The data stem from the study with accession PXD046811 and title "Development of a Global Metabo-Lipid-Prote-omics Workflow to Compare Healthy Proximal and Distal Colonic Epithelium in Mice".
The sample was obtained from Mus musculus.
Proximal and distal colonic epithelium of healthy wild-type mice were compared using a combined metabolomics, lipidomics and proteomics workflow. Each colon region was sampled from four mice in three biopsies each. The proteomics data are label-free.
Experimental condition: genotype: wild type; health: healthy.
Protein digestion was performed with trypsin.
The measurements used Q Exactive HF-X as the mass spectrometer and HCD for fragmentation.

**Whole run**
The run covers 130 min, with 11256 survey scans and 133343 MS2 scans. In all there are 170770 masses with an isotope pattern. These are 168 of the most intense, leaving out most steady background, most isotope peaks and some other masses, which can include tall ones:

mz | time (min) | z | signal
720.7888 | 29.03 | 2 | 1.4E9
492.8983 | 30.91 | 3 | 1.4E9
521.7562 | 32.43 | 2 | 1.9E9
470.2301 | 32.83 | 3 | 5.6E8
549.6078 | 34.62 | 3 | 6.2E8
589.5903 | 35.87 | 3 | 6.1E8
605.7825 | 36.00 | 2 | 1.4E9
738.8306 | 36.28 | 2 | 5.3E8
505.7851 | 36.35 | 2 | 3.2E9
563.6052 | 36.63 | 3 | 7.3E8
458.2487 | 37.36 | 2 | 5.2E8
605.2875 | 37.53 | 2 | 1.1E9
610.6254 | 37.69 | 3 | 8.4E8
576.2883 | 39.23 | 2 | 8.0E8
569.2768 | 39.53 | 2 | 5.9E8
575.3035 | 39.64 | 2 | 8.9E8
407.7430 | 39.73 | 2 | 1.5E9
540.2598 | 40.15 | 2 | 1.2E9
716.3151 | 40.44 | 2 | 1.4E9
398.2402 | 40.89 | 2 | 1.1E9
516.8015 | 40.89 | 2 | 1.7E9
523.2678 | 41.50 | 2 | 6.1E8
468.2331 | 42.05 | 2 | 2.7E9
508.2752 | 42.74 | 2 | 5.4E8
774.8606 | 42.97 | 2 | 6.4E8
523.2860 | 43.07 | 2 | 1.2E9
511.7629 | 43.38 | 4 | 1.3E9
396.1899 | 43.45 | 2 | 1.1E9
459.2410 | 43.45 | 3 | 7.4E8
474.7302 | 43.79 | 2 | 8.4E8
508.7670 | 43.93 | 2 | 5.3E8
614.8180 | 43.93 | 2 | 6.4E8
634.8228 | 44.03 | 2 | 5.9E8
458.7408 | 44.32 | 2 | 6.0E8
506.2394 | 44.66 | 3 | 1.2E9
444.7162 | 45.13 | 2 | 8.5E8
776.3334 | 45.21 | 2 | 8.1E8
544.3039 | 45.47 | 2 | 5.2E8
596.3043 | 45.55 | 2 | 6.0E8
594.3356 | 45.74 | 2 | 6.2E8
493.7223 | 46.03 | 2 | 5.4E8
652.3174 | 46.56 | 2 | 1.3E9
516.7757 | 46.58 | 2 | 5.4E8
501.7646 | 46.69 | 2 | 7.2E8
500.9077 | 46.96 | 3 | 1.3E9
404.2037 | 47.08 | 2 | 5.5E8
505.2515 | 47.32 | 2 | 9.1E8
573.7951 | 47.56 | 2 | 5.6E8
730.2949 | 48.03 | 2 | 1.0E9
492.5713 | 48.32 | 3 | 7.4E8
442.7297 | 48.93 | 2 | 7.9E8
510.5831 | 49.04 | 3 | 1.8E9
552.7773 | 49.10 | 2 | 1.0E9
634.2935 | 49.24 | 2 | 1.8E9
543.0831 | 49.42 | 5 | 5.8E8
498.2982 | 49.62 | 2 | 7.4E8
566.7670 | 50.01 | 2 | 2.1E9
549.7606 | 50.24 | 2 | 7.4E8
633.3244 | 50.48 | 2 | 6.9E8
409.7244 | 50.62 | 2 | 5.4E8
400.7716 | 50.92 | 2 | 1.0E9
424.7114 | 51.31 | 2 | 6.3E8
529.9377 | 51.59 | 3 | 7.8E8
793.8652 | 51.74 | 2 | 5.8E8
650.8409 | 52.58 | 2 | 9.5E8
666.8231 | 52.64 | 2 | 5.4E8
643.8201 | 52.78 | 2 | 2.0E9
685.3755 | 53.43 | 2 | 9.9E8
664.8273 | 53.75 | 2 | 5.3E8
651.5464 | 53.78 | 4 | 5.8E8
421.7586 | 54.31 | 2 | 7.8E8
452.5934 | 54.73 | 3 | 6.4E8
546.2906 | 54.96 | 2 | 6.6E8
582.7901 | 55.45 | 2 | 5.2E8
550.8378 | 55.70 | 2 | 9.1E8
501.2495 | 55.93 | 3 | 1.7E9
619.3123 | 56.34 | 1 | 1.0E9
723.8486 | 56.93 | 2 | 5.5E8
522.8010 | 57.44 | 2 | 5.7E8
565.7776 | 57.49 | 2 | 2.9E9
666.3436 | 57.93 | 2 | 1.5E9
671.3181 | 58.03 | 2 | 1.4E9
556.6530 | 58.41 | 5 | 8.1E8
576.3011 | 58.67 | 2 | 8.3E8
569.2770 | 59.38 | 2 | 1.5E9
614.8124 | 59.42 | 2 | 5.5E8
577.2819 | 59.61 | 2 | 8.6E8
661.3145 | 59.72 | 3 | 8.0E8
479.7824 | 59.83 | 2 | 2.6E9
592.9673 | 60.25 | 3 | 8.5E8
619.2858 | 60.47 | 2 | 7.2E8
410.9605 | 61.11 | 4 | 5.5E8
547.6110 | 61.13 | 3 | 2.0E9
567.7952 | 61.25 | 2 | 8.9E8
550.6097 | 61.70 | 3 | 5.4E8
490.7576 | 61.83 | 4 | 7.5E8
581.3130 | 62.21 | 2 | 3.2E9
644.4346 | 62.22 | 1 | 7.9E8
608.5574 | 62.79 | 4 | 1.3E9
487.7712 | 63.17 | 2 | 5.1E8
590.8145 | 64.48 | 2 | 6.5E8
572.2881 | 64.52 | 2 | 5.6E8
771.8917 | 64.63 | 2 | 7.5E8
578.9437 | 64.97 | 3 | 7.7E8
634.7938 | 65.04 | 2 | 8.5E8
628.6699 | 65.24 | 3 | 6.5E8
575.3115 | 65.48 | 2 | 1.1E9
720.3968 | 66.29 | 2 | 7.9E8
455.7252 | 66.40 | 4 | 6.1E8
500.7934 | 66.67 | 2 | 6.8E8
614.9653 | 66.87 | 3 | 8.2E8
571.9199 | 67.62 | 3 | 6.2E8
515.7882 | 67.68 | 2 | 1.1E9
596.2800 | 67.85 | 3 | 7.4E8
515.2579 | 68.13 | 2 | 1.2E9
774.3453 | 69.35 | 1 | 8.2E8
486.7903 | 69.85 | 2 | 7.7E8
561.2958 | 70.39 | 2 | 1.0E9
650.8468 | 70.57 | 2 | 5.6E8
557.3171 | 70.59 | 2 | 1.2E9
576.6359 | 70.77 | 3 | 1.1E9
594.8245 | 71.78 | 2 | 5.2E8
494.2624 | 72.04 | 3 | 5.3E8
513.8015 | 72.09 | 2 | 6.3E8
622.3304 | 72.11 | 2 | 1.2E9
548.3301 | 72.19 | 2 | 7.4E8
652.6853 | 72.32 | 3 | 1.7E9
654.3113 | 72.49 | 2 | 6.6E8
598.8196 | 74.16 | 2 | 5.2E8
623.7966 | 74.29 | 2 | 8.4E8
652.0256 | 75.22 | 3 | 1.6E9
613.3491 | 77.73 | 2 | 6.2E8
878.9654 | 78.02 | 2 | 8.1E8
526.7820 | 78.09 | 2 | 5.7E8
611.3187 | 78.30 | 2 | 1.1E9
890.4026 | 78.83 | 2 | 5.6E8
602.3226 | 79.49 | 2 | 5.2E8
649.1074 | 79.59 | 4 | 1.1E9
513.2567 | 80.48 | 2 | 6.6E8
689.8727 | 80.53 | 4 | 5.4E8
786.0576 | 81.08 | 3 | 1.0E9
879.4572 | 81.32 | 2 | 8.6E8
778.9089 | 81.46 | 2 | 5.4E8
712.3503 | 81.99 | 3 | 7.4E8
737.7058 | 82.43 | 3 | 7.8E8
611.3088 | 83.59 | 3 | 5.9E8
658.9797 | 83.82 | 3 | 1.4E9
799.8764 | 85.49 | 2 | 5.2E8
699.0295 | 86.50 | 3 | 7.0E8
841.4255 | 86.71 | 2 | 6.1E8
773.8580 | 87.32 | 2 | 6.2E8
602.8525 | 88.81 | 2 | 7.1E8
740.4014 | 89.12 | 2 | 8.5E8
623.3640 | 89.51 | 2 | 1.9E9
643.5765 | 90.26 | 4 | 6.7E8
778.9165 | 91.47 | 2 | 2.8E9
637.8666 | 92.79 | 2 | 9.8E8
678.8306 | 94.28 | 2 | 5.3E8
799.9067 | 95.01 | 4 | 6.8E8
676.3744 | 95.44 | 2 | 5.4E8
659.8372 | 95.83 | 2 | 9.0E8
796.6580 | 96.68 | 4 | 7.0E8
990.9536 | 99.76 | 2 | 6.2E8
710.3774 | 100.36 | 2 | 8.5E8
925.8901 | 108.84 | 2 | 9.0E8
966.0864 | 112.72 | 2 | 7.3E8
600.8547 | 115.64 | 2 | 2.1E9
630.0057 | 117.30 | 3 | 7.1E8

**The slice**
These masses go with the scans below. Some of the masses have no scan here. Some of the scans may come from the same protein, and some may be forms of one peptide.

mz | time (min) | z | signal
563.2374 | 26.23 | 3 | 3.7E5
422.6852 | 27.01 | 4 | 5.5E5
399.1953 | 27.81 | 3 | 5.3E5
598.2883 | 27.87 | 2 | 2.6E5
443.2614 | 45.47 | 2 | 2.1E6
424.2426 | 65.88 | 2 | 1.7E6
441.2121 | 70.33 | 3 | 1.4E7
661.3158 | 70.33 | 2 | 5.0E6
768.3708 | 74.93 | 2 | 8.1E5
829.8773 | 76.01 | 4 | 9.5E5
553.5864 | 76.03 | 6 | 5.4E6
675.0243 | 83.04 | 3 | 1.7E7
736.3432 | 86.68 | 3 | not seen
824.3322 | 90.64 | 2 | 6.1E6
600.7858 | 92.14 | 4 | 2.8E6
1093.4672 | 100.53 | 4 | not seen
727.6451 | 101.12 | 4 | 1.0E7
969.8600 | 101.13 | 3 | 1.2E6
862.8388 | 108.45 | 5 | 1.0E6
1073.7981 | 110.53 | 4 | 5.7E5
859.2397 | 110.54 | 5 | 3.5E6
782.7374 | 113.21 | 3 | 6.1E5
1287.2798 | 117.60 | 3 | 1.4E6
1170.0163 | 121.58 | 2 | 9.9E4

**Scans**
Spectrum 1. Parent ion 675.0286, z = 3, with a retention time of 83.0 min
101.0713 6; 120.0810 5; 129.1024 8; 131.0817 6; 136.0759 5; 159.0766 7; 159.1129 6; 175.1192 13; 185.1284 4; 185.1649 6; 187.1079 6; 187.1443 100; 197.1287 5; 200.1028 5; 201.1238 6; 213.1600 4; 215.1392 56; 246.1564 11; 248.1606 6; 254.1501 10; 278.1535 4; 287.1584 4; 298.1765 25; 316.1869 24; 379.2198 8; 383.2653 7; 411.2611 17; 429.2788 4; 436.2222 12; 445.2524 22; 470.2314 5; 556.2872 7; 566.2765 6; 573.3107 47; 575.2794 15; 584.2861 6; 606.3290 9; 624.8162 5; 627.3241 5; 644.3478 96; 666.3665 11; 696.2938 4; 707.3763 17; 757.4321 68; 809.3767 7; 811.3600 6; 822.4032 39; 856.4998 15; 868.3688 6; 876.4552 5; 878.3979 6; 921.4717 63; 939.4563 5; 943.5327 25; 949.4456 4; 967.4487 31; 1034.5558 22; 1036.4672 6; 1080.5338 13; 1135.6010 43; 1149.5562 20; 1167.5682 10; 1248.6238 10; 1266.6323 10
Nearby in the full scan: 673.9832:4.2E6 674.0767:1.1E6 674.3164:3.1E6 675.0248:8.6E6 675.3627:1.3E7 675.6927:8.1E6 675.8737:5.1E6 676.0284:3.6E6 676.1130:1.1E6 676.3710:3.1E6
Putative IDs:
- GTLSDEHAGVISVLAQQAAR [good, 90%]
Labelled peaks: 101.0713 is imm. Q, 131.0817 is a(2), 159.0766 is b(2), 159.1129 is int SV-CO, 175.1192 is y(1), 185.1284 is int LA, 185.1649 is int VI-CO, 187.1079 is int SV, 200.1028 is int AQ, 201.1238 is int LS, 213.1600 is int VI, 246.1564 is y(2), 254.1501 is b(3)-H2O, 287.1584 is y(5)(2+), 379.2198 is y(7)(2+), 445.2524 is y(4), 556.2872 is y(5)-NH3, 573.3107 is y(5), 575.2794 is b(12)-H2O(2+), 584.2861 is b(12)(2+), 624.8162 is b(13)-H2O(2+), 627.3241 is y(6)-NH3, 644.3478 is y(6), 757.4321 is y(7), 811.3600 is b(8), 856.4998 is y(8), 876.4552 is y(17)(2+), 939.4563 is a(10), 943.5327 is y(9), 949.4456 is b(10)-H2O, 967.4487 is b(10), 1080.5338 is b(11), 1149.5562 is b(12)-H2O, 1167.5682 is b(12), 1248.6238 is b(13)-H2O, 1266.6323 is b(13)
Another precursor seems to contribute: TLTIVDTGIGMTK (2+, m/z 675.37): 215.1392 is b(2), 248.1606 is y(2), 316.1869 is b(3), 436.2222 is y(4), 606.3290 is y(6), 707.3763 is y(7), 822.4032 is y(8), 921.4717 is y(9), 1034.5558 is y(10), 1135.6010 is y(11)

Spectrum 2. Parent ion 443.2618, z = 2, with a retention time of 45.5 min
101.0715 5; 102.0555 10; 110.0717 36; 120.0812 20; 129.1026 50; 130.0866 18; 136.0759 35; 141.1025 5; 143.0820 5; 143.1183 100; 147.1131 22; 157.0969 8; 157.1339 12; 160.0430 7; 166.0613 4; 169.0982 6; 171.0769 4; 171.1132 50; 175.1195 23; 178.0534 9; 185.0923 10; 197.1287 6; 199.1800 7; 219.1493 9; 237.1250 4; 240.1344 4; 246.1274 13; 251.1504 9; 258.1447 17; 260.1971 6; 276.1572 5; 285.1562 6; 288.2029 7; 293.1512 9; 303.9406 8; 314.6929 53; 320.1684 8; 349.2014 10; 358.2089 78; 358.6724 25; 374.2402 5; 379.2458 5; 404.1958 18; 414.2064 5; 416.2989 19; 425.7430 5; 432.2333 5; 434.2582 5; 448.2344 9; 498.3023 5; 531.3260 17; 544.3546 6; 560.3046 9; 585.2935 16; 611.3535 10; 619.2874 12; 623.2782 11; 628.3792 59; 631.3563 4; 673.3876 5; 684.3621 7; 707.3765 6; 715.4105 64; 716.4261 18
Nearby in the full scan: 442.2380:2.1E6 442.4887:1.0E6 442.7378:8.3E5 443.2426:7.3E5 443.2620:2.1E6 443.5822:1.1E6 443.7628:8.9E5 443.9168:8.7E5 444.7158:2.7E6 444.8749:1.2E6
Putative IDs:
- GISPDKLR [firm, 99%]
Labelled peaks: 143.1183 is a(2), 157.0969 is int SP-CO, 171.1132 is b(2), 175.1195 is y(1), 185.0923 is int SP, 240.1344 is b(3)-H2O, 258.1447 is b(3), 288.2029 is y(2), 314.6929 is y(5)(2+), 349.2014 is y(6)-H2O(2+), 358.2089 is y(6)(2+), 416.2989 is y(3), 434.2582 is precursor-H2O(2+), 531.3260 is y(4), 611.3535 is y(5)-NH3, 628.3792 is y(5), 715.4105 is y(6)

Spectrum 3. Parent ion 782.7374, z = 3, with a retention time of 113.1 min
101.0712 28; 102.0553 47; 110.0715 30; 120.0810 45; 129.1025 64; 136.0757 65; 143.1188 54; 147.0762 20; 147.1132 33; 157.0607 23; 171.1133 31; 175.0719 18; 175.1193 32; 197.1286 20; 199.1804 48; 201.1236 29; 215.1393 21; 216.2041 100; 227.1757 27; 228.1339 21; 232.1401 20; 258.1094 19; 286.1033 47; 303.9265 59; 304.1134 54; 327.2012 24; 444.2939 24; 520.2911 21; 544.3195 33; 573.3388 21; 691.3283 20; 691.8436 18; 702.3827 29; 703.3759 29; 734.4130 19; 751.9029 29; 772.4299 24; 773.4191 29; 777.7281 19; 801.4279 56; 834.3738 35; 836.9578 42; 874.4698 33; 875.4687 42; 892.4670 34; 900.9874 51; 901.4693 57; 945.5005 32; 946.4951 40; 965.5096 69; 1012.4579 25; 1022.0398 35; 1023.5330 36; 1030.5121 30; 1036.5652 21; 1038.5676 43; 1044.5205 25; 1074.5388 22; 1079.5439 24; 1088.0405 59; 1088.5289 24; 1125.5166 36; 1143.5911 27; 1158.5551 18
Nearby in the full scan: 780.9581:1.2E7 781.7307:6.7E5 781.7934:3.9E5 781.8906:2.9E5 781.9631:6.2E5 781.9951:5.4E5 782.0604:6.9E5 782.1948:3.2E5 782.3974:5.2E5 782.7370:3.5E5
Putative IDs:
- SSEIEQAVQSLDRNGIDLLMK [good, 90%]
Labelled peaks: 101.0712 is imm. Q, 102.0553 is imm. E, 129.1025 is y(1)-H2O, 147.0762 is a(2), 147.1132 is y(1), 157.0607 is b(2)-H2O, 175.0719 is b(2), 286.1033 is b(3)-H2O, 304.1134 is b(3), 751.9029 is y(13)(2+), 772.4299 is y(7)-NH3, 836.9578 is y(15)(2+), 892.4670 is y(16)-NH3(2+), 900.9874 is y(16)(2+), 965.5096 is y(17)(2+)

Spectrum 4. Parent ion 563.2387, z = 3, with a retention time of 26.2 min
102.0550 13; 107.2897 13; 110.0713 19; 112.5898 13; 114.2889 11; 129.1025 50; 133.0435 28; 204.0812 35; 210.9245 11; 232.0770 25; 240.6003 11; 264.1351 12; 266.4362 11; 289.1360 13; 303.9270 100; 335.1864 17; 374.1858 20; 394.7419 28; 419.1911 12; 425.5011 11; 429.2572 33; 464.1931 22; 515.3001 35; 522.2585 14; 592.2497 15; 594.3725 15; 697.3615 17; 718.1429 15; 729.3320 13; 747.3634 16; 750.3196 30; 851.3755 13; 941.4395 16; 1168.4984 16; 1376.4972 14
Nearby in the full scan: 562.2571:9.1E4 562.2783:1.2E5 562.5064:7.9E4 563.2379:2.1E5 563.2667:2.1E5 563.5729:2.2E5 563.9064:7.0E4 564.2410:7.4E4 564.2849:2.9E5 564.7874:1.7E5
Putative IDs:
- C[+57.0215]AC[+57.0215]KPGYTGTQC[+57.0215]ER [good, 90%]
Labelled peaks: 102.0550 is imm. E, 133.0435 is a(1), 204.0812 is a(2), 232.0770 is b(2), 419.1911 is int PGYT, 464.1931 is y(3), 592.2497 is y(4), 750.3196 is y(6), 851.3755 is y(7), 1168.4984 is y(10)

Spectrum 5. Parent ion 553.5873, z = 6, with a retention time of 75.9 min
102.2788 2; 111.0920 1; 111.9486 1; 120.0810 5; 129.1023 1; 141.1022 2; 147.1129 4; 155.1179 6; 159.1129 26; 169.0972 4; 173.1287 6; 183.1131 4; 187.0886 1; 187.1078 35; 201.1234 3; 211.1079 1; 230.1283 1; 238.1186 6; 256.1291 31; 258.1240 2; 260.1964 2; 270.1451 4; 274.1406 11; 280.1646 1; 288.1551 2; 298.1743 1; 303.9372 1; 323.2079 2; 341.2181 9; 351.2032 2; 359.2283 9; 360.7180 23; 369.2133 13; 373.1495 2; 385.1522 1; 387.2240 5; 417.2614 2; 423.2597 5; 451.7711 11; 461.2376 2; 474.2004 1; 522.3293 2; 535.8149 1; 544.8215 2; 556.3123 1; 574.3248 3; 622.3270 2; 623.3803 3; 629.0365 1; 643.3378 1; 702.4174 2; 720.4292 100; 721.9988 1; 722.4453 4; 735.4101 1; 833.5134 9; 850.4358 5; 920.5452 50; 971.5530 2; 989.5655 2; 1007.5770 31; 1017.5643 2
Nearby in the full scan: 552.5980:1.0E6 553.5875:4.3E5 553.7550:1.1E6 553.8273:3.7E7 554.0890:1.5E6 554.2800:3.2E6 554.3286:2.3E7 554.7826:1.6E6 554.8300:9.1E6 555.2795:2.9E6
Putative IDs:
- EC[+57.0215]LAPFSGGSFFEHEGRPLC[+57.0215]ENHFHAQR [tentative, 60%]
- anything else [tentative, 40%]
Labelled peaks: 120.0810 is imm. F, 385.1522 is b(3)-H2O, 474.2004 is b(4), 721.9988 is y(17)(3+)
Another precursor seems to contribute: VSSLPTVYLK (2+, m/z 553.83): 147.1129 is y(1), 187.1078 is b(2), 260.1964 is y(2), 274.1406 is b(3), 387.2240 is b(4), 423.2597 is y(3), 522.3293 is y(4), 623.3803 is y(5), 720.4292 is y(6), 833.5134 is y(7), 920.5452 is y(8), 1007.5770 is y(9)

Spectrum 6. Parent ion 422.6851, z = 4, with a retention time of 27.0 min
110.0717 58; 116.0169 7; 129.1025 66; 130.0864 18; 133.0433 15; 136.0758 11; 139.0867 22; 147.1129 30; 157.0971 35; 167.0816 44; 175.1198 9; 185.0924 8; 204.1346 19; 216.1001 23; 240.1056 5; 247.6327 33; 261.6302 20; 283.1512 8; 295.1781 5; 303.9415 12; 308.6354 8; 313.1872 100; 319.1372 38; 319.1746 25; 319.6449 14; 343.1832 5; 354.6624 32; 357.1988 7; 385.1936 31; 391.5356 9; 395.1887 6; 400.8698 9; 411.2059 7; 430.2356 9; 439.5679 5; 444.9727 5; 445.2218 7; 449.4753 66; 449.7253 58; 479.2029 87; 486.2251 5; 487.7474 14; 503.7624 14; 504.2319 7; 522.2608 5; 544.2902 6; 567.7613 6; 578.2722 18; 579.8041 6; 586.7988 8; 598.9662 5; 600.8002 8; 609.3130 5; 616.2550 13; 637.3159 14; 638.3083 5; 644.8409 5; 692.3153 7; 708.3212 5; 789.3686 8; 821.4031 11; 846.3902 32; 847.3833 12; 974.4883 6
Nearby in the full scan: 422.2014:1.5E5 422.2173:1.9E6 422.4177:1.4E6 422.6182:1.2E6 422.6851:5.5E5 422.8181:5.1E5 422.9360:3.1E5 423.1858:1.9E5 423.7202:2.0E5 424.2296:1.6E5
Putative IDs:
- C[+57.0215]QAGHYGNAIHGSC[+57.0215]R [good, 90%]
Labelled peaks: 110.0717 is imm. H, 133.0433 is a(1), 136.0758 is imm. Y, 175.1198 is y(1), 240.1056 is y(4)(2+), 308.6354 is y(5)(2+), 479.2029 is y(4), 486.2251 is y(9)(2+), 567.7613 is y(10)(2+), 616.2550 is y(5)

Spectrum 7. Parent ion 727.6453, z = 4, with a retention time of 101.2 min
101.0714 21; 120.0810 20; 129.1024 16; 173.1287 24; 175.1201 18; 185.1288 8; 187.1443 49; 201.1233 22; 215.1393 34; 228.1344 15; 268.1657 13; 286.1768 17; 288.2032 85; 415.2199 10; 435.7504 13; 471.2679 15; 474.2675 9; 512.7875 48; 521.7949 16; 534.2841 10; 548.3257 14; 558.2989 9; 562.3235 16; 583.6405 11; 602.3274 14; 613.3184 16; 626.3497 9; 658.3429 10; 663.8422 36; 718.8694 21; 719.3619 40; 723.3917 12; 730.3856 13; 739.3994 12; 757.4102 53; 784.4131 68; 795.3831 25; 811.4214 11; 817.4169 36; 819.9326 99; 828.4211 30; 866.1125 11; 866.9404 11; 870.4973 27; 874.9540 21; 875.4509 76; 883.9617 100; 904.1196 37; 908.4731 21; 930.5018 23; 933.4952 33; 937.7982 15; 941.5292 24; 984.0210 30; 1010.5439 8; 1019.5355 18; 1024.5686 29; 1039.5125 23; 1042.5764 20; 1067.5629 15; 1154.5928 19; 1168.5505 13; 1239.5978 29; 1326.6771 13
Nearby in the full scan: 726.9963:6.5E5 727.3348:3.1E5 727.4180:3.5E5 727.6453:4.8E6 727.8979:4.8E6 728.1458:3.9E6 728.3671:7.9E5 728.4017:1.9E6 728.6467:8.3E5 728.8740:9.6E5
Putative IDs:
- LGKEETVLATVQALQTASHLSQQADLR [firm, 99%]
Labelled peaks: 101.0714 is imm. Q, 173.1287 is int TV-CO, 175.1201 is y(1), 185.1288 is int LA, 201.1233 is int TV, 228.1344 is int VQ, 268.1657 is int LAT-H2O, 286.1768 is int LAT, 288.2032 is y(2), 435.7504 is b(8)(2+), 471.2679 is b(9)(2+), 474.2675 is y(4), 512.7875 is b(10)-H2O(2+), 521.7949 is b(10)(2+), 534.2841 is y(9)(2+), 562.3235 is b(11)-H2O(2+), 602.3274 is y(5), 613.3184 is y(11)(2+), 626.3497 is b(12)-H2O(2+), 658.3429 is b(6), 663.8422 is y(12)(2+), 718.8694 is y(13)-H2O(2+), 719.3619 is y(13)-NH3(2+), 723.3917 is precursor-NH3(4+), 730.3856 is y(6), 739.3994 is b(7)-H2O, 757.4102 is b(7), 784.4131 is y(14)(2+), 811.4214 is y(15)-NH3(2+), 817.4169 is y(7), 819.9326 is y(15)(2+), 870.4973 is b(8), 874.9540 is y(16)-H2O(2+), 875.4509 is y(16)-NH3(2+), 883.9617 is y(16)(2+), 930.5018 is y(8), 933.4952 is y(17)(2+), 941.5292 is b(9), 984.0210 is y(18)(2+), 1019.5355 is y(19)(2+), 1024.5686 is b(10)-H2O, 1042.5764 is b(10), 1067.5629 is y(9), 1154.5928 is y(10), 1326.6771 is y(12)

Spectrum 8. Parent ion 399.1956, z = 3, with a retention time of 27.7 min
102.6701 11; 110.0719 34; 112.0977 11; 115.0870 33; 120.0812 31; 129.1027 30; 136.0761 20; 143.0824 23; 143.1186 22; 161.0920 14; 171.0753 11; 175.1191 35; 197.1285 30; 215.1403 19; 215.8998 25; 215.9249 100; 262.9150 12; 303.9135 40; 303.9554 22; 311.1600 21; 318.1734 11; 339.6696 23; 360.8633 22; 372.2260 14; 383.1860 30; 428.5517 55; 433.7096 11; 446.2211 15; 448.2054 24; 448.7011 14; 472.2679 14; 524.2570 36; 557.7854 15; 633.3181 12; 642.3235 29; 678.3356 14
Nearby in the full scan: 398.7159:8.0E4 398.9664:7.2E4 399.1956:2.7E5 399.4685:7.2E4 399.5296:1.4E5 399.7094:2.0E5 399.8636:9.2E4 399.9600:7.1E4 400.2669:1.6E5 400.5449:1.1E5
Putative IDs:
- ELSTSGPPHDR [firm, 99%]
Labelled peaks: 110.0719 is imm. H, 175.1191 is y(1), 215.1403 is a(2), 311.1600 is y(5)(2+), 339.6696 is y(6)(2+), 383.1860 is y(7)(2+), 433.7096 is y(8)(2+), 524.2570 is y(4), 678.3356 is y(6)

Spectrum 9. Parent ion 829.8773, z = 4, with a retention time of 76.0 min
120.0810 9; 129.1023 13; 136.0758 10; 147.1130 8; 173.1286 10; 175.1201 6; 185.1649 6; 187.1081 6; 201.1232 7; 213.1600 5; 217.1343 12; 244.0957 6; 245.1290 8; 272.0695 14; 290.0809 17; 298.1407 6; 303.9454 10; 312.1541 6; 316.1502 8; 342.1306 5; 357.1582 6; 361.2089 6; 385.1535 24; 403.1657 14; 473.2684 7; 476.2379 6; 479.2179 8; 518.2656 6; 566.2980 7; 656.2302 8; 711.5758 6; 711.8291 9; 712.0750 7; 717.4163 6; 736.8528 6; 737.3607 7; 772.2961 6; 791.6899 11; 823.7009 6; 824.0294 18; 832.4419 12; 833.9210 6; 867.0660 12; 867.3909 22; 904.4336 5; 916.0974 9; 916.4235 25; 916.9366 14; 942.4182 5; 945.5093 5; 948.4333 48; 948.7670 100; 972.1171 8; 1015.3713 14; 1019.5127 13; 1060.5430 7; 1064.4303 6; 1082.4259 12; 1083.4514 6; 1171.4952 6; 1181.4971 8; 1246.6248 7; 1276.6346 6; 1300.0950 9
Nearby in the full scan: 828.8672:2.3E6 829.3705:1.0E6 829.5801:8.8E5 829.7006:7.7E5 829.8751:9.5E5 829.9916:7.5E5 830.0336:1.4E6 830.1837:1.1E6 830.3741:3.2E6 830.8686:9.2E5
Putative IDs:
- EC[+57.0215]LAPFSGGSFFEHEGRPLC[+57.0215]ENHFHAQR [tentative, 60%]
- anything else [tentative, 40%]
Labelled peaks: 120.0810 is imm. F, 175.1201 is y(1), 272.0695 is b(2)-H2O, 290.0809 is b(2), 385.1535 is b(3)-H2O, 403.1657 is b(3), 867.0660 is y(22)(3+), 916.0974 is y(23)(3+), 948.4333 is y(24)(3+), 948.7670 is y(24)(3+) 13C, 972.1171 is y(25)(3+), 1181.4971 is y(9)-NH3, 1300.0950 is y(22)(2+)
Another precursor seems to contribute: DGSGDSHPDFPEDADIDLKDVDK (3+, m/z 829.70): 147.1130 is y(1), 361.2089 is y(3), 476.2379 is y(4), 656.2302 is b(7), 717.4163 is y(6), 832.4419 is y(7), 1246.6248 is y(11)

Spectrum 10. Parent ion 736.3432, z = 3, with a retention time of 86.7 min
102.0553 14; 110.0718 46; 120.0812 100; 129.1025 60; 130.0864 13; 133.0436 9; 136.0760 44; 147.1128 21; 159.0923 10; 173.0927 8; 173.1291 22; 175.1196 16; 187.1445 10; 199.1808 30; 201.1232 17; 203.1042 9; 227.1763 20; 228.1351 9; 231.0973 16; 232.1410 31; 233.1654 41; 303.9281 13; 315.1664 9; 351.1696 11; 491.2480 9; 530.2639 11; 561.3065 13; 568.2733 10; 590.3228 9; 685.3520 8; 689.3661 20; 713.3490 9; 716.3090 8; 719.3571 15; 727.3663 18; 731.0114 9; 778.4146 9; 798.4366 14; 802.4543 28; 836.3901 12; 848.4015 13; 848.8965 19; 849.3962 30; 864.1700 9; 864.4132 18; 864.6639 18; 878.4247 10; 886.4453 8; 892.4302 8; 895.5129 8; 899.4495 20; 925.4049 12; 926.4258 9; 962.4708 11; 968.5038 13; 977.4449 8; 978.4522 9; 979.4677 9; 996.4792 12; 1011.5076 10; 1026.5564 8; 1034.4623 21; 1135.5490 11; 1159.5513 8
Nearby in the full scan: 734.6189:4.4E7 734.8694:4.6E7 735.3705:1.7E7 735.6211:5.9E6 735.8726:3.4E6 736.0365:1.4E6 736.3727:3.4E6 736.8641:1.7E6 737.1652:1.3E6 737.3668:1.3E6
Putative IDs:
- TADHQYMEGFKYELEAFK [tentative, 60%]
- anything else [tentative, 40%]
Labelled peaks: 102.0553 is imm. E, 110.0718 is imm. H, 120.0812 is imm. F, 129.1025 is y(1)-H2O, 130.0864 is y(1)-NH3, 136.0760 is imm. Y, 147.1128 is y(1), 173.0927 is b(2), 568.2733 is int FKYE, 590.3228 is y(5)-NH3, 716.3090 is b(6), 719.3571 is y(6)-NH3, 899.4495 is y(7)

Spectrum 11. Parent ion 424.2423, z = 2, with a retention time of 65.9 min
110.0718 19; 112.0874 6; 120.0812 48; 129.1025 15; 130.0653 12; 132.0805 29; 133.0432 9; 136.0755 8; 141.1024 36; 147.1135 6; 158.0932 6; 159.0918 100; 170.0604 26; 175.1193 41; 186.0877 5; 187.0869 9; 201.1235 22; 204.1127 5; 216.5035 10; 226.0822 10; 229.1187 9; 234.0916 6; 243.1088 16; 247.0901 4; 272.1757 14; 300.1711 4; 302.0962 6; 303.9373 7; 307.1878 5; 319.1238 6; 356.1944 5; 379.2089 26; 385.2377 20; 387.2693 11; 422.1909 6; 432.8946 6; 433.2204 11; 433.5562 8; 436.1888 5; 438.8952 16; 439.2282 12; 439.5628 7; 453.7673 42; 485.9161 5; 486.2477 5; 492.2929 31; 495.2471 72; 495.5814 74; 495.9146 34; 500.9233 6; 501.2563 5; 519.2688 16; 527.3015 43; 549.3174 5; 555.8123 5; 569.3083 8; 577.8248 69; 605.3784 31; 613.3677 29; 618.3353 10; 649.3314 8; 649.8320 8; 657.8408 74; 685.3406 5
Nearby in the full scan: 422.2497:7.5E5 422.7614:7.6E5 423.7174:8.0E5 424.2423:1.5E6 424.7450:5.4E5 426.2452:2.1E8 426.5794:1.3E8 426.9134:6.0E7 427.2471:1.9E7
Putative IDs:
- NQLLGFR [good, 90%]
Labelled peaks: 112.0874 is imm. R-NH3, 120.0812 is imm. F, 158.0932 is y(1)-NH3, 175.1193 is y(1), 226.0822 is b(2)-NH3, 243.1088 is b(2), 356.1944 is b(3), 379.2089 is y(3), 492.2929 is y(4), 605.3784 is y(5)

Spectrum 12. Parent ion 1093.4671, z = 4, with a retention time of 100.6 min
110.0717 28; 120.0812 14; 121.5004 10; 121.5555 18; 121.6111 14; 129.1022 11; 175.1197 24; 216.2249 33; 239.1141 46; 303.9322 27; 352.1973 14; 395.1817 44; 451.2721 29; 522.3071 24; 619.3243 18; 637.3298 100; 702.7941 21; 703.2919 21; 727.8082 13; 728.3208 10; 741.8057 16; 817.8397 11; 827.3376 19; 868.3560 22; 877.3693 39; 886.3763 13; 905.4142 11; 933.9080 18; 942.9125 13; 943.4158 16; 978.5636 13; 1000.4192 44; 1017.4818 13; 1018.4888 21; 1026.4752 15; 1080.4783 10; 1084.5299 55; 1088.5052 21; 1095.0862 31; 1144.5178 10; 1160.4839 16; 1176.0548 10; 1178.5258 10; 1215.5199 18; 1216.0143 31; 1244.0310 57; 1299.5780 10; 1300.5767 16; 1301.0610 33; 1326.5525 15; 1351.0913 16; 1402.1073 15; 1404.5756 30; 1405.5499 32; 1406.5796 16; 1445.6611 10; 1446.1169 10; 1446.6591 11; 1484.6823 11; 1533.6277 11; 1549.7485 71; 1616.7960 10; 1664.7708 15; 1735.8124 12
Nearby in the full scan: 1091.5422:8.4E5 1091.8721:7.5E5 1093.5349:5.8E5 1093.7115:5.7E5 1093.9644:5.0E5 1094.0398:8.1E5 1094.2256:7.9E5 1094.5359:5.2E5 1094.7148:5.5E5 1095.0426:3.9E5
Putative IDs:
- AWHPEHFLC[+57.0215]SGC[+57.0215]STTLGGSSFFEKDGAPFC[+57.0215]PEC[+57.0215]YFER [good, 90%]
Labelled peaks: 110.0717 is imm. H, 120.0812 is imm. F, 175.1197 is y(1), 395.1817 is b(3), 702.7941 is y(10)(2+), 703.2919 is y(10)(2+) 13C, 741.8057 is b(12)(2+), 877.3693 is b(15)-H2O(2+), 886.3763 is b(15)(2+), 905.4142 is b(7), 933.9080 is b(16)-H2O(2+), 942.9125 is b(16)(2+), 943.4158 is b(16)(2+) 13C, 1000.4192 is y(7), 1018.4888 is b(8), 1160.4839 is b(21)(2+), 1178.5258 is b(9), 1215.5199 is y(20)(2+), 1216.0143 is y(20)(2+) 13C, 1244.0310 is y(21)(2+), 1300.5767 is y(22)(2+), 1351.0913 is y(23)(2+), 1404.5756 is y(10)
Another precursor seems to contribute: HTLVADPYEEAWNQMLLR (2+, m/z 1093.54): 239.1141 is b(2), 352.1973 is b(3), 522.3071 is b(5), 637.3298 is b(6), 1549.7485 is y(12), 1664.7708 is y(13), 1735.8124 is y(14)

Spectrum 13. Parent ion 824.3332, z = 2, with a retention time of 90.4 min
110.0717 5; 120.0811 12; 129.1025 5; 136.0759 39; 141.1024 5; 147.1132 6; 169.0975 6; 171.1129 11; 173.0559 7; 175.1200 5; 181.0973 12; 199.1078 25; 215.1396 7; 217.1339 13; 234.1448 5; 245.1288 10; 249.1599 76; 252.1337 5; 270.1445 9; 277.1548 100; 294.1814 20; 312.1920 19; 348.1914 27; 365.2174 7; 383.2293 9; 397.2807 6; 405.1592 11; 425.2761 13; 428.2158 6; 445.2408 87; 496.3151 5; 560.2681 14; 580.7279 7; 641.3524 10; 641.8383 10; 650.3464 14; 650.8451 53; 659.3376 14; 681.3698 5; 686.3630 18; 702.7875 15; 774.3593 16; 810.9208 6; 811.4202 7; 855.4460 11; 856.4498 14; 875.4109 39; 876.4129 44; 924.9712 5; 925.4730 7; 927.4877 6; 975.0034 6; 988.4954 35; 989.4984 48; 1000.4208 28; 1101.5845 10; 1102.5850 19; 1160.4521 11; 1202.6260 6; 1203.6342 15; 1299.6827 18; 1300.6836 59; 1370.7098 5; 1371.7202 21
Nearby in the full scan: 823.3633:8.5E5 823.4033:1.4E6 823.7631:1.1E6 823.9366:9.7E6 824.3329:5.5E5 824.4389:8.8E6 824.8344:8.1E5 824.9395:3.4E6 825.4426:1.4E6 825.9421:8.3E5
Compared with scan 12, this peptide measures about 2723.19 Da lighter. Shared peaks include that scan's y(1), y(7) and y(10)(2+).
Putative IDs:
- DGAPFC[+57.0215]PEC[+57.0215]YFER [good, 90%]
Labelled peaks: 120.0811 is imm. F, 136.0759 is imm. Y, 173.0559 is b(2), 175.1200 is y(1), 580.7279 is y(8)(2+), 702.7875 is y(10)(2+), 1000.4208 is y(7), 1160.4521 is y(8)
Another precursor seems to contribute: YLAPTILTDVDPNSK (2+, m/z 823.94): 147.1132 is y(1), 234.1448 is y(2), 277.1548 is b(2), 348.1914 is b(3), 445.2408 is y(4), 560.2681 is y(5), 659.3376 is y(6), 774.3593 is y(7), 875.4109 is y(8), 988.4954 is y(9), 1101.5845 is y(10), 1202.6260 is b(11), 1299.6827 is b(12), 1370.7098 is y(13)

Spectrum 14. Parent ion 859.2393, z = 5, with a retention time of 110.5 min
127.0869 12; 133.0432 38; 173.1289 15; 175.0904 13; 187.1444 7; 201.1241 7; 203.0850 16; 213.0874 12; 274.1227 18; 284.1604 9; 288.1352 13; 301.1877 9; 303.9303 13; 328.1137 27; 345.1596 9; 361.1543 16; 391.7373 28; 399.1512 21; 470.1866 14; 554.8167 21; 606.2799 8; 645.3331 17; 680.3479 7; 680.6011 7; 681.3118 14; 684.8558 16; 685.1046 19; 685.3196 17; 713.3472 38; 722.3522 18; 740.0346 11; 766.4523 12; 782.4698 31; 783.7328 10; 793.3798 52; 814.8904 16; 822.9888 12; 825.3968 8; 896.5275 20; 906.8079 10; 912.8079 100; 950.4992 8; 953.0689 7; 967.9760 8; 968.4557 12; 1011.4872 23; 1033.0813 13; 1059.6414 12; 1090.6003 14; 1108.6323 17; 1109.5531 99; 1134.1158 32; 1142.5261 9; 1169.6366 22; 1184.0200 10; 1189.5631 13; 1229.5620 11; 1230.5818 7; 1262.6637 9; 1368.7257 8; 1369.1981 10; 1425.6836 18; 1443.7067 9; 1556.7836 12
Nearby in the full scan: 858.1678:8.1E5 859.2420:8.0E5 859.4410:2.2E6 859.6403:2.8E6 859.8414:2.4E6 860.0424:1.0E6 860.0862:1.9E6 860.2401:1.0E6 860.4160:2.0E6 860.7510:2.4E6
Putative IDs:
- AMAALTDHPYASLTLPDDAASDC[+57.0215]LFLRPGLPGATPFLLHR [good, 90%]
Labelled peaks: 133.0432 is imm. C(cam), 173.1289 is int SL-CO, 175.0904 is a(2), 201.1241 is int SL, 203.0850 is b(2), 213.0874 is int PD, 274.1227 is b(3), 328.1137 is int PDD, 345.1596 is b(4), 391.7373 is y(6)(2+), 399.1512 is int PDDA, 470.1866 is int PDDAA, 554.8167 is y(10)(2+), 606.2799 is b(12)-H2O(2+), 713.3472 is b(14)-H2O(2+), 722.3522 is b(14)(2+), 766.4523 is y(14)(2+), 782.4698 is y(6), 793.3798 is b(8)-H2O, 822.9888 is y(15)(2+), 896.5275 is y(16)(2+), 912.8079 is y(25)(3+), 950.4992 is y(26)(3+), 953.0689 is y(17)(2+), 1033.0813 is y(18)(2+), 1090.6003 is y(19)(2+), 1108.6323 is y(10), 1134.1158 is y(20)(2+), 1142.5261 is b(11), 1169.6366 is y(21)(2+), 1229.5620 is b(12), 1262.6637 is y(23)(2+), 1368.7257 is y(25)(2+), 1425.6836 is b(14)-H2O, 1443.7067 is b(14), 1556.7836 is b(15)

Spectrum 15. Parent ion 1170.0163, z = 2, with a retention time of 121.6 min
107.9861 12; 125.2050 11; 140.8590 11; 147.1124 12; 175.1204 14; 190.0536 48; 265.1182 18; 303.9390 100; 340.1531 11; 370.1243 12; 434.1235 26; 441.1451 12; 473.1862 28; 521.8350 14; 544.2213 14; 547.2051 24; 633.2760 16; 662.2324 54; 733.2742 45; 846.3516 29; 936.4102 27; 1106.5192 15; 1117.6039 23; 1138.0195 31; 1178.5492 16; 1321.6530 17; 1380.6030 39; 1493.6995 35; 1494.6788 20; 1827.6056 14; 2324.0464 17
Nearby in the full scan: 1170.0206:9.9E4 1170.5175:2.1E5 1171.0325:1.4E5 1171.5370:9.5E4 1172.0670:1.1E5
Putative IDs:
- [+42.0106]-M[+15.9949]EDLDALLSDLETTTSHM[+15.9949]SR [good, 90%]
Labelled peaks: 175.1204 is y(1), 190.0536 is b(1), 370.1243 is b(3)-CH4SO, 434.1235 is b(3), 473.1862 is int EDLD, 547.2051 is b(4), 633.2760 is y(5), 662.2324 is b(5), 733.2742 is b(6), 846.3516 is b(7), 936.4102 is y(8), 1138.0195 is precursor-CH4SO(2+), 1178.5492 is y(10), 1380.6030 is y(12), 1493.6995 is y(13)

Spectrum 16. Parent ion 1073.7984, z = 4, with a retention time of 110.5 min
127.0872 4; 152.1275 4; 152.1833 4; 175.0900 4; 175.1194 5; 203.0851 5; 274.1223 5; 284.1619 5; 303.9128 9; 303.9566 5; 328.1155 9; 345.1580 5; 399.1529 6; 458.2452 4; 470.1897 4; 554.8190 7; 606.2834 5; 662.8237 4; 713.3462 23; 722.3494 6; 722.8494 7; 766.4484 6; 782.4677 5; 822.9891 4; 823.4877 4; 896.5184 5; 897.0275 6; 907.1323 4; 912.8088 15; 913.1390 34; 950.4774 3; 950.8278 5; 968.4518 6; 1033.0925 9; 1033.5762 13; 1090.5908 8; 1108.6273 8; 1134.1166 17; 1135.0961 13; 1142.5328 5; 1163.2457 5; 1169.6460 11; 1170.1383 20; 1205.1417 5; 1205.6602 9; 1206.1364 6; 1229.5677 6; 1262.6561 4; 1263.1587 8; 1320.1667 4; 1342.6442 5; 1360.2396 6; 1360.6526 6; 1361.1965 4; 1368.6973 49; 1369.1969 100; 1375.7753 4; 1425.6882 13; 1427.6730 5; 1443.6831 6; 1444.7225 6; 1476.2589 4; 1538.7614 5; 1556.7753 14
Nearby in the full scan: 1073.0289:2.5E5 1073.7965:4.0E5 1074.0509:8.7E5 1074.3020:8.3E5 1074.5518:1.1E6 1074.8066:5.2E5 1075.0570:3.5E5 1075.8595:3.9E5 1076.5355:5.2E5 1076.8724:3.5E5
Same neutral mass as scan 14, in a different charge state and at about the same time. Shared peaks include scan 14's y(16)(2+), y(18)(2+), y(19)(2+), y(20)(2+), y(21)(2+), y(23)(2+), y(25)(2+) and y(25)(3+).
Putative IDs:
- AMAALTDHPYASLTLPDDAASDC[+57.0215]LFLRPGLPGATPFLLHR [firm, 99%]
Labelled peaks: 175.0900 is a(2), 175.1194 is y(1), 203.0851 is b(2), 274.1223 is b(3), 328.1155 is int PDD, 345.1580 is b(4), 399.1529 is int PDDA, 458.2452 is b(5), 470.1897 is int PDDAA, 554.8190 is y(10)(2+), 606.2834 is b(12)-H2O(2+), 662.8237 is b(13)-H2O(2+), 713.3462 is b(14)-H2O(2+), 722.3494 is b(14)(2+), 722.8494 is b(14)(2+) 13C, 766.4484 is y(14)(2+), 782.4677 is y(6), 822.9891 is y(15)(2+), 823.4877 is y(15)(2+) 13C, 896.5184 is y(16)(2+), 897.0275 is y(16)(2+) 13C, 912.8088 is y(25)(3+), 913.1390 is y(25)(3+) 13C, 1033.0925 is y(18)(2+), 1090.5908 is y(19)(2+), 1108.6273 is y(10), 1134.1166 is y(20)(2+), 1142.5328 is b(11), 1169.6460 is y(21)(2+), 1170.1383 is y(21)(2+) 13C, 1205.1417 is y(22)(2+), 1229.5677 is b(12), 1262.6561 is y(23)(2+), 1263.1587 is y(23)(2+) 13C, 1320.1667 is y(24)(2+), 1342.6442 is b(13), 1368.6973 is y(25)(2+), 1369.1969 is y(25)(2+) 13C, 1375.7753 is y(13), 1425.6882 is b(14)-H2O, 1443.6831 is b(14), 1538.7614 is b(15)-H2O, 1556.7753 is b(15)

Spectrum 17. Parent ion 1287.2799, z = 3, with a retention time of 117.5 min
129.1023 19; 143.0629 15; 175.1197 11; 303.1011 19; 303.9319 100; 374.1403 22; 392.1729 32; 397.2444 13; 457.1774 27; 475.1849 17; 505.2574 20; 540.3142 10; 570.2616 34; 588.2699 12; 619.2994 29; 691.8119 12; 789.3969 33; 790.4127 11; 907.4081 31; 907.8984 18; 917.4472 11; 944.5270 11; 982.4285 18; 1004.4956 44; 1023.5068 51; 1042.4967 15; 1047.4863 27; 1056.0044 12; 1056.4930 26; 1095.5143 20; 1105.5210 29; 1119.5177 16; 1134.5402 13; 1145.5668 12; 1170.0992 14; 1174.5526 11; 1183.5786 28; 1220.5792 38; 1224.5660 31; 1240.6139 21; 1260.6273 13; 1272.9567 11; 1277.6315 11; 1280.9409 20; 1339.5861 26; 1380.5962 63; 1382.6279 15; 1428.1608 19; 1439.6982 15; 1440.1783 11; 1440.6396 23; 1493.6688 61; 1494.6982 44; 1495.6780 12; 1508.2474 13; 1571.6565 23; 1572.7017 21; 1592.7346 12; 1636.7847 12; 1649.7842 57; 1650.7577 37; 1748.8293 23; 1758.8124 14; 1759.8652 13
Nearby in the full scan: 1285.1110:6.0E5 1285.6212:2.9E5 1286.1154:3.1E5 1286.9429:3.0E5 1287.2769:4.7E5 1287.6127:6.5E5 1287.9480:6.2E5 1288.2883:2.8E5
Putative IDs: no reliable match

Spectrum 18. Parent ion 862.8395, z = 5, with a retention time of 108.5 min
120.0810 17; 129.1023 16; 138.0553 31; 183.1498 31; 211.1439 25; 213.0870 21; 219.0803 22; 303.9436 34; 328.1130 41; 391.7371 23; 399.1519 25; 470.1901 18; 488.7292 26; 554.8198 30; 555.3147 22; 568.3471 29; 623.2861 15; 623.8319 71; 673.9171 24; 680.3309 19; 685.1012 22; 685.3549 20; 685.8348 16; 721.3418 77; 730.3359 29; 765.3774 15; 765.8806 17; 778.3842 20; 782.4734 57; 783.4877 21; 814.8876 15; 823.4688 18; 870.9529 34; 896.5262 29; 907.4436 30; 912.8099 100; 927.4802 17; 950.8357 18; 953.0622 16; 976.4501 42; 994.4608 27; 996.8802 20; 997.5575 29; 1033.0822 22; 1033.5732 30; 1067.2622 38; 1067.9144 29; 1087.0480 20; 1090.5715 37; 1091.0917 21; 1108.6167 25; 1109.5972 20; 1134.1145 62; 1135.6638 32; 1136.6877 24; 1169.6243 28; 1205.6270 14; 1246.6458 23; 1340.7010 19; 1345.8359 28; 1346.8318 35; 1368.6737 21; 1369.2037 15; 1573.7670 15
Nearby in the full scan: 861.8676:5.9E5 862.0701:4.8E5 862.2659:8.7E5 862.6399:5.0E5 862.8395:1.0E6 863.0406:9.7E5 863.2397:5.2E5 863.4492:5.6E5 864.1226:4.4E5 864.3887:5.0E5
Putative IDs:
- AM[+15.9949]AALTDHPYASLTLPDDAASDC[+57.0215]LFLRPGLPGATPFLLHR picked at isotope +2 [good, 85%]
- anything else [speculative, 15%]
Labelled peaks: 120.0810 is imm. F, 219.0803 is b(2), 328.1130 is int PDD, 391.7371 is y(6)(2+), 399.1519 is int PDDA, 470.1901 is int PDDAA, 554.8198 is y(10)(2+), 623.2861 is b(12)(2+), 721.3418 is b(14)-H2O(2+), 730.3359 is b(14)(2+), 782.4734 is y(6), 896.5262 is y(16)(2+), 912.8099 is y(25)(3+), 953.0622 is y(17)(2+), 1033.0822 is y(18)(2+), 1108.6167 is y(10), 1134.1145 is y(20)(2+), 1169.6243 is y(21)(2+), 1368.6737 is y(25)(2+)

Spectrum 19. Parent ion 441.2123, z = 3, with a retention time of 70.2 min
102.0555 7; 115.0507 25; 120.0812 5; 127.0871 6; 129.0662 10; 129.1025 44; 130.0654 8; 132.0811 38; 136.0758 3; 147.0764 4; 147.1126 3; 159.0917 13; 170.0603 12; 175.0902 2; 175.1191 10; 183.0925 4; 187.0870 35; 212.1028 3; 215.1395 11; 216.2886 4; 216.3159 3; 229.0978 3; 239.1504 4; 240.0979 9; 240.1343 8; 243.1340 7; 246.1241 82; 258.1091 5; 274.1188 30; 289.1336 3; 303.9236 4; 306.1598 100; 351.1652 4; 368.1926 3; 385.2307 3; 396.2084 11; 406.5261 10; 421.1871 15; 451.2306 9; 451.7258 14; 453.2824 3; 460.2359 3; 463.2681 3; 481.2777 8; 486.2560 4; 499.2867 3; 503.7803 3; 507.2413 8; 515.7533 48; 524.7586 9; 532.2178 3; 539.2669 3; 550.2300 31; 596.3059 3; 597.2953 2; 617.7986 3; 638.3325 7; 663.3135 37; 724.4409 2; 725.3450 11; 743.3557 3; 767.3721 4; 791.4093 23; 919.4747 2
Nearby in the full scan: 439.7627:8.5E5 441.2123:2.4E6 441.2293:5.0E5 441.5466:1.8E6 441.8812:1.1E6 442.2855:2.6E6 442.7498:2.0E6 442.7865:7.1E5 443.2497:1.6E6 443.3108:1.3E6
Putative IDs:
- SWEQKLEDMR [firm, 99%]
Labelled peaks: 102.0555 is imm. E, 159.0917 is imm. W, 175.1191 is y(1), 215.1395 is int LE-CO, 240.0979 is int EQ-H2O, 243.1340 is int LE, 246.1241 is a(2), 258.1091 is int EQ, 274.1188 is b(2), 289.1336 is y(2)-NH3, 306.1598 is y(2), 396.2084 is y(6)(2+), 421.1871 is y(3), 451.7258 is y(7)-NH3(2+), 460.2359 is y(7)(2+), 486.2560 is int KLED, 499.2867 is int EQKL, 515.7533 is y(8)-H2O(2+), 524.7586 is y(8)(2+), 532.2178 is y(4)-H2O, 550.2300 is y(4), 617.7986 is y(9)(2+), 663.3135 is y(5), 791.4093 is y(6), 919.4747 is y(7)

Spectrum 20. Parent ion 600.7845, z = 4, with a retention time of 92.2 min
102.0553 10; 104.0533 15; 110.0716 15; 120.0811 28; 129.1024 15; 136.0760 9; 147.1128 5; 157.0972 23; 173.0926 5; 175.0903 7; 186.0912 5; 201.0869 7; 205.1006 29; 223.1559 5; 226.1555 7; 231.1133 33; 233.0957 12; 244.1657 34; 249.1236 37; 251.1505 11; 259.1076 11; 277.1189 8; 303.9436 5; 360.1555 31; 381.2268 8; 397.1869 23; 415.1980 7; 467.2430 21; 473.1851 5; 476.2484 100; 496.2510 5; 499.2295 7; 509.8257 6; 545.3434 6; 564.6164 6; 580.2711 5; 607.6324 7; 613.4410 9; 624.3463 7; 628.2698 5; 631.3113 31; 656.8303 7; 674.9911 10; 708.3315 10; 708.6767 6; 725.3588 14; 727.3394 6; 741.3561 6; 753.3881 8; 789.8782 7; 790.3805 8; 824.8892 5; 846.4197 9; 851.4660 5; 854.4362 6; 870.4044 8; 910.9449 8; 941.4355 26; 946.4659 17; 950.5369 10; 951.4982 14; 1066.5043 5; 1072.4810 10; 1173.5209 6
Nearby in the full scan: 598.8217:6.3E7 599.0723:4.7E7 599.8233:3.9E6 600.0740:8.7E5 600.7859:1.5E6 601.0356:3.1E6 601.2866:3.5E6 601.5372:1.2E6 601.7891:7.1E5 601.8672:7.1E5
Putative IDs:
- EFTMAEIEHFVDPTEKDHPK [firm, 99%]
Labelled peaks: 102.0553 is a(1), 104.0533 is imm. M, 110.0716 is imm. H, 120.0811 is imm. F, 129.1024 is y(1)-H2O, 147.1128 is y(1), 173.0926 is int AE-CO, 201.0869 is int AE, 205.1006 is int TM-CO, 226.1555 is y(2)-H2O, 233.0957 is int TM, 244.1657 is y(2), 249.1236 is a(2), 259.1076 is b(2)-H2O, 277.1189 is b(2), 360.1555 is b(3)-H2O, 381.2268 is y(3), 467.2430 is y(8)-H2O(2+), 476.2484 is y(8)(2+), 496.2510 is y(4), 499.2295 is int HFVD, 564.6164 is y(14)(3+), 607.6324 is y(15)(3+), 624.3463 is y(5), 631.3113 is y(16)(3+), 656.8303 is y(11)(2+), 674.9911 is y(17)(3+), 708.3315 is int PTEKDH, 708.6767 is y(18)(3+), 725.3588 is y(12)(2+), 753.3881 is y(6), 789.8782 is y(13)(2+), 790.3805 is y(13)(2+) 13C, 846.4197 is y(14)(2+), 854.4362 is y(7), 910.9449 is y(15)(2+), 946.4659 is y(16)(2+), 951.4982 is y(8)

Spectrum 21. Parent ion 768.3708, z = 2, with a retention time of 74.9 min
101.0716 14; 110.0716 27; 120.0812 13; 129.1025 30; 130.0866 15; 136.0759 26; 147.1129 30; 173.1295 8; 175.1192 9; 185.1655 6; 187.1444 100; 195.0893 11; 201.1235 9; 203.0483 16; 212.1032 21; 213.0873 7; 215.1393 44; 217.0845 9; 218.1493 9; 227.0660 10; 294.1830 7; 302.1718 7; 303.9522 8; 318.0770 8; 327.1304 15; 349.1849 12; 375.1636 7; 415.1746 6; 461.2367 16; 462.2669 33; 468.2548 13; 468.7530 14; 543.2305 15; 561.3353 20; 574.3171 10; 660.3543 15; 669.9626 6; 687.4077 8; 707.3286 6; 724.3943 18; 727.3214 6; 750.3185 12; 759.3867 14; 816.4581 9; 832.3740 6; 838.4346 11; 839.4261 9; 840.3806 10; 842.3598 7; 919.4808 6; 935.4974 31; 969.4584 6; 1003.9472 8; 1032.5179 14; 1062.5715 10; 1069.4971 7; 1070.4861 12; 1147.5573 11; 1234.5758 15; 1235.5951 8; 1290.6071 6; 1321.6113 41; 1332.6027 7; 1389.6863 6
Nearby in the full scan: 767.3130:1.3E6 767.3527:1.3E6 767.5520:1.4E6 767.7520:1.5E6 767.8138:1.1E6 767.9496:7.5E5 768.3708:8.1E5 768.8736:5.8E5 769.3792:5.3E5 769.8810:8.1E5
Putative IDs:
- TLSSDSEELLNEAK [good, 90%]
Labelled peaks: 129.1025 is y(1)-H2O, 130.0866 is y(1)-NH3, 147.1129 is y(1), 187.1444 is a(2), 201.1235 is y(2)-NH3, 215.1393 is b(2), 218.1493 is y(2), 302.1718 is b(3), 461.2367 is y(4), 574.3171 is y(5), 687.4077 is y(6), 816.4581 is y(7), 1032.5179 is y(9), 1147.5573 is y(10), 1234.5758 is y(11), 1321.6113 is y(12)

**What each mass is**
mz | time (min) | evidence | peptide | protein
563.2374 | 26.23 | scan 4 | C[+57.0215]AC[+57.0215]KPGYTGTQC[+57.0215]ER | Lama3
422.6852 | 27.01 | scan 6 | C[+57.0215]QAGHYGNAIHGSC[+57.0215]R | Lama3
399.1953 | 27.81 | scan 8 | ELSTSGPPHDR | Eif2ak2
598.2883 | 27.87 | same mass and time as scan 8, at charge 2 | ELSTSGPPHDR | Eif2ak2
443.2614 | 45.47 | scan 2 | GISPDKLR | Gars1
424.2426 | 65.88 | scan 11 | NQLLGFR | Lama3
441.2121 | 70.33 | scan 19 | SWEQKLEDMR | Cdc37
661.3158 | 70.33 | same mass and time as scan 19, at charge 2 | SWEQKLEDMR | Cdc37
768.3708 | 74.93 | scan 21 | TLSSDSEELLNEAK | Lama3
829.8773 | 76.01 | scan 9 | EC[+57.0215]LAPFSGGSFFEHEGRPLC[+57.0215]ENHFHAQR (uncertain) | Tgfb1i1, if the peptide is right
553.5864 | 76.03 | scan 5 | EC[+57.0215]LAPFSGGSFFEHEGRPLC[+57.0215]ENHFHAQR (uncertain) | Tgfb1i1, if the peptide is right
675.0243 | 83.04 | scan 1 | GTLSDEHAGVISVLAQQAAR | Lamtor5
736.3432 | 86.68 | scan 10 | TADHQYMEGFKYELEAFK (uncertain) | Cdc37, if the peptide is right
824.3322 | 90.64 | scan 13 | DGAPFC[+57.0215]PEC[+57.0215]YFER | Tgfb1i1
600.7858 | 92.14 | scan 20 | EFTMAEIEHFVDPTEKDHPK | Gars1
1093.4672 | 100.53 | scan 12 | AWHPEHFLC[+57.0215]SGC[+57.0215]STTLGGSSFFEKDGAPFC[+57.0215]PEC[+57.0215]YFER | Tgfb1i1
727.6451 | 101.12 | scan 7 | LGKEETVLATVQALQTASHLSQQADLR | Rpn2
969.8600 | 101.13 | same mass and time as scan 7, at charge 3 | LGKEETVLATVQALQTASHLSQQADLR | Rpn2
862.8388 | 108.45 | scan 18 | AM[+15.9949]AALTDHPYASLTLPDDAASDC[+57.0215]LFLRPGLPGATPFLLHR picked at isotope +2 | Ddah2
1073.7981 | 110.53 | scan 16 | AMAALTDHPYASLTLPDDAASDC[+57.0215]LFLRPGLPGATPFLLHR | Ddah2
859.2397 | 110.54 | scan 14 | AMAALTDHPYASLTLPDDAASDC[+57.0215]LFLRPGLPGATPFLLHR | Ddah2
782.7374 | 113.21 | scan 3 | SSEIEQAVQSLDRNGIDLLMK | Arpc5l
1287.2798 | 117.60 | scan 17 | unassigned | -
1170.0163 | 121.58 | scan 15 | [+42.0106]-M[+15.9949]EDLDALLSDLETTTSHM[+15.9949]SR | Tgfb1i1

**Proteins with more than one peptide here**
- Scans 2 and 20: 2 peptides of Glycine--tRNA ligase (Gars1, Q9CZD3). These scans cover residues 335-354 and 411-418 of its 729 residues.
- Scans 4, 6, 11 and 21: 4 peptides of Laminin subunit alpha-3 (Lama3, Q61789). These scans cover residues 1715-1729, 1752-1765, 1869-1875 and 2215-2228 of its 3330 residues.
- Scans 12, 13 and 15: 3 peptides of Transforming growth factor beta-1-induced transcript 1 protein (Tgfb1i1, Q62219). These scans cover residues 1-20 and 246-282 of its 461 residues. Scans 5 and 9 may belong here too.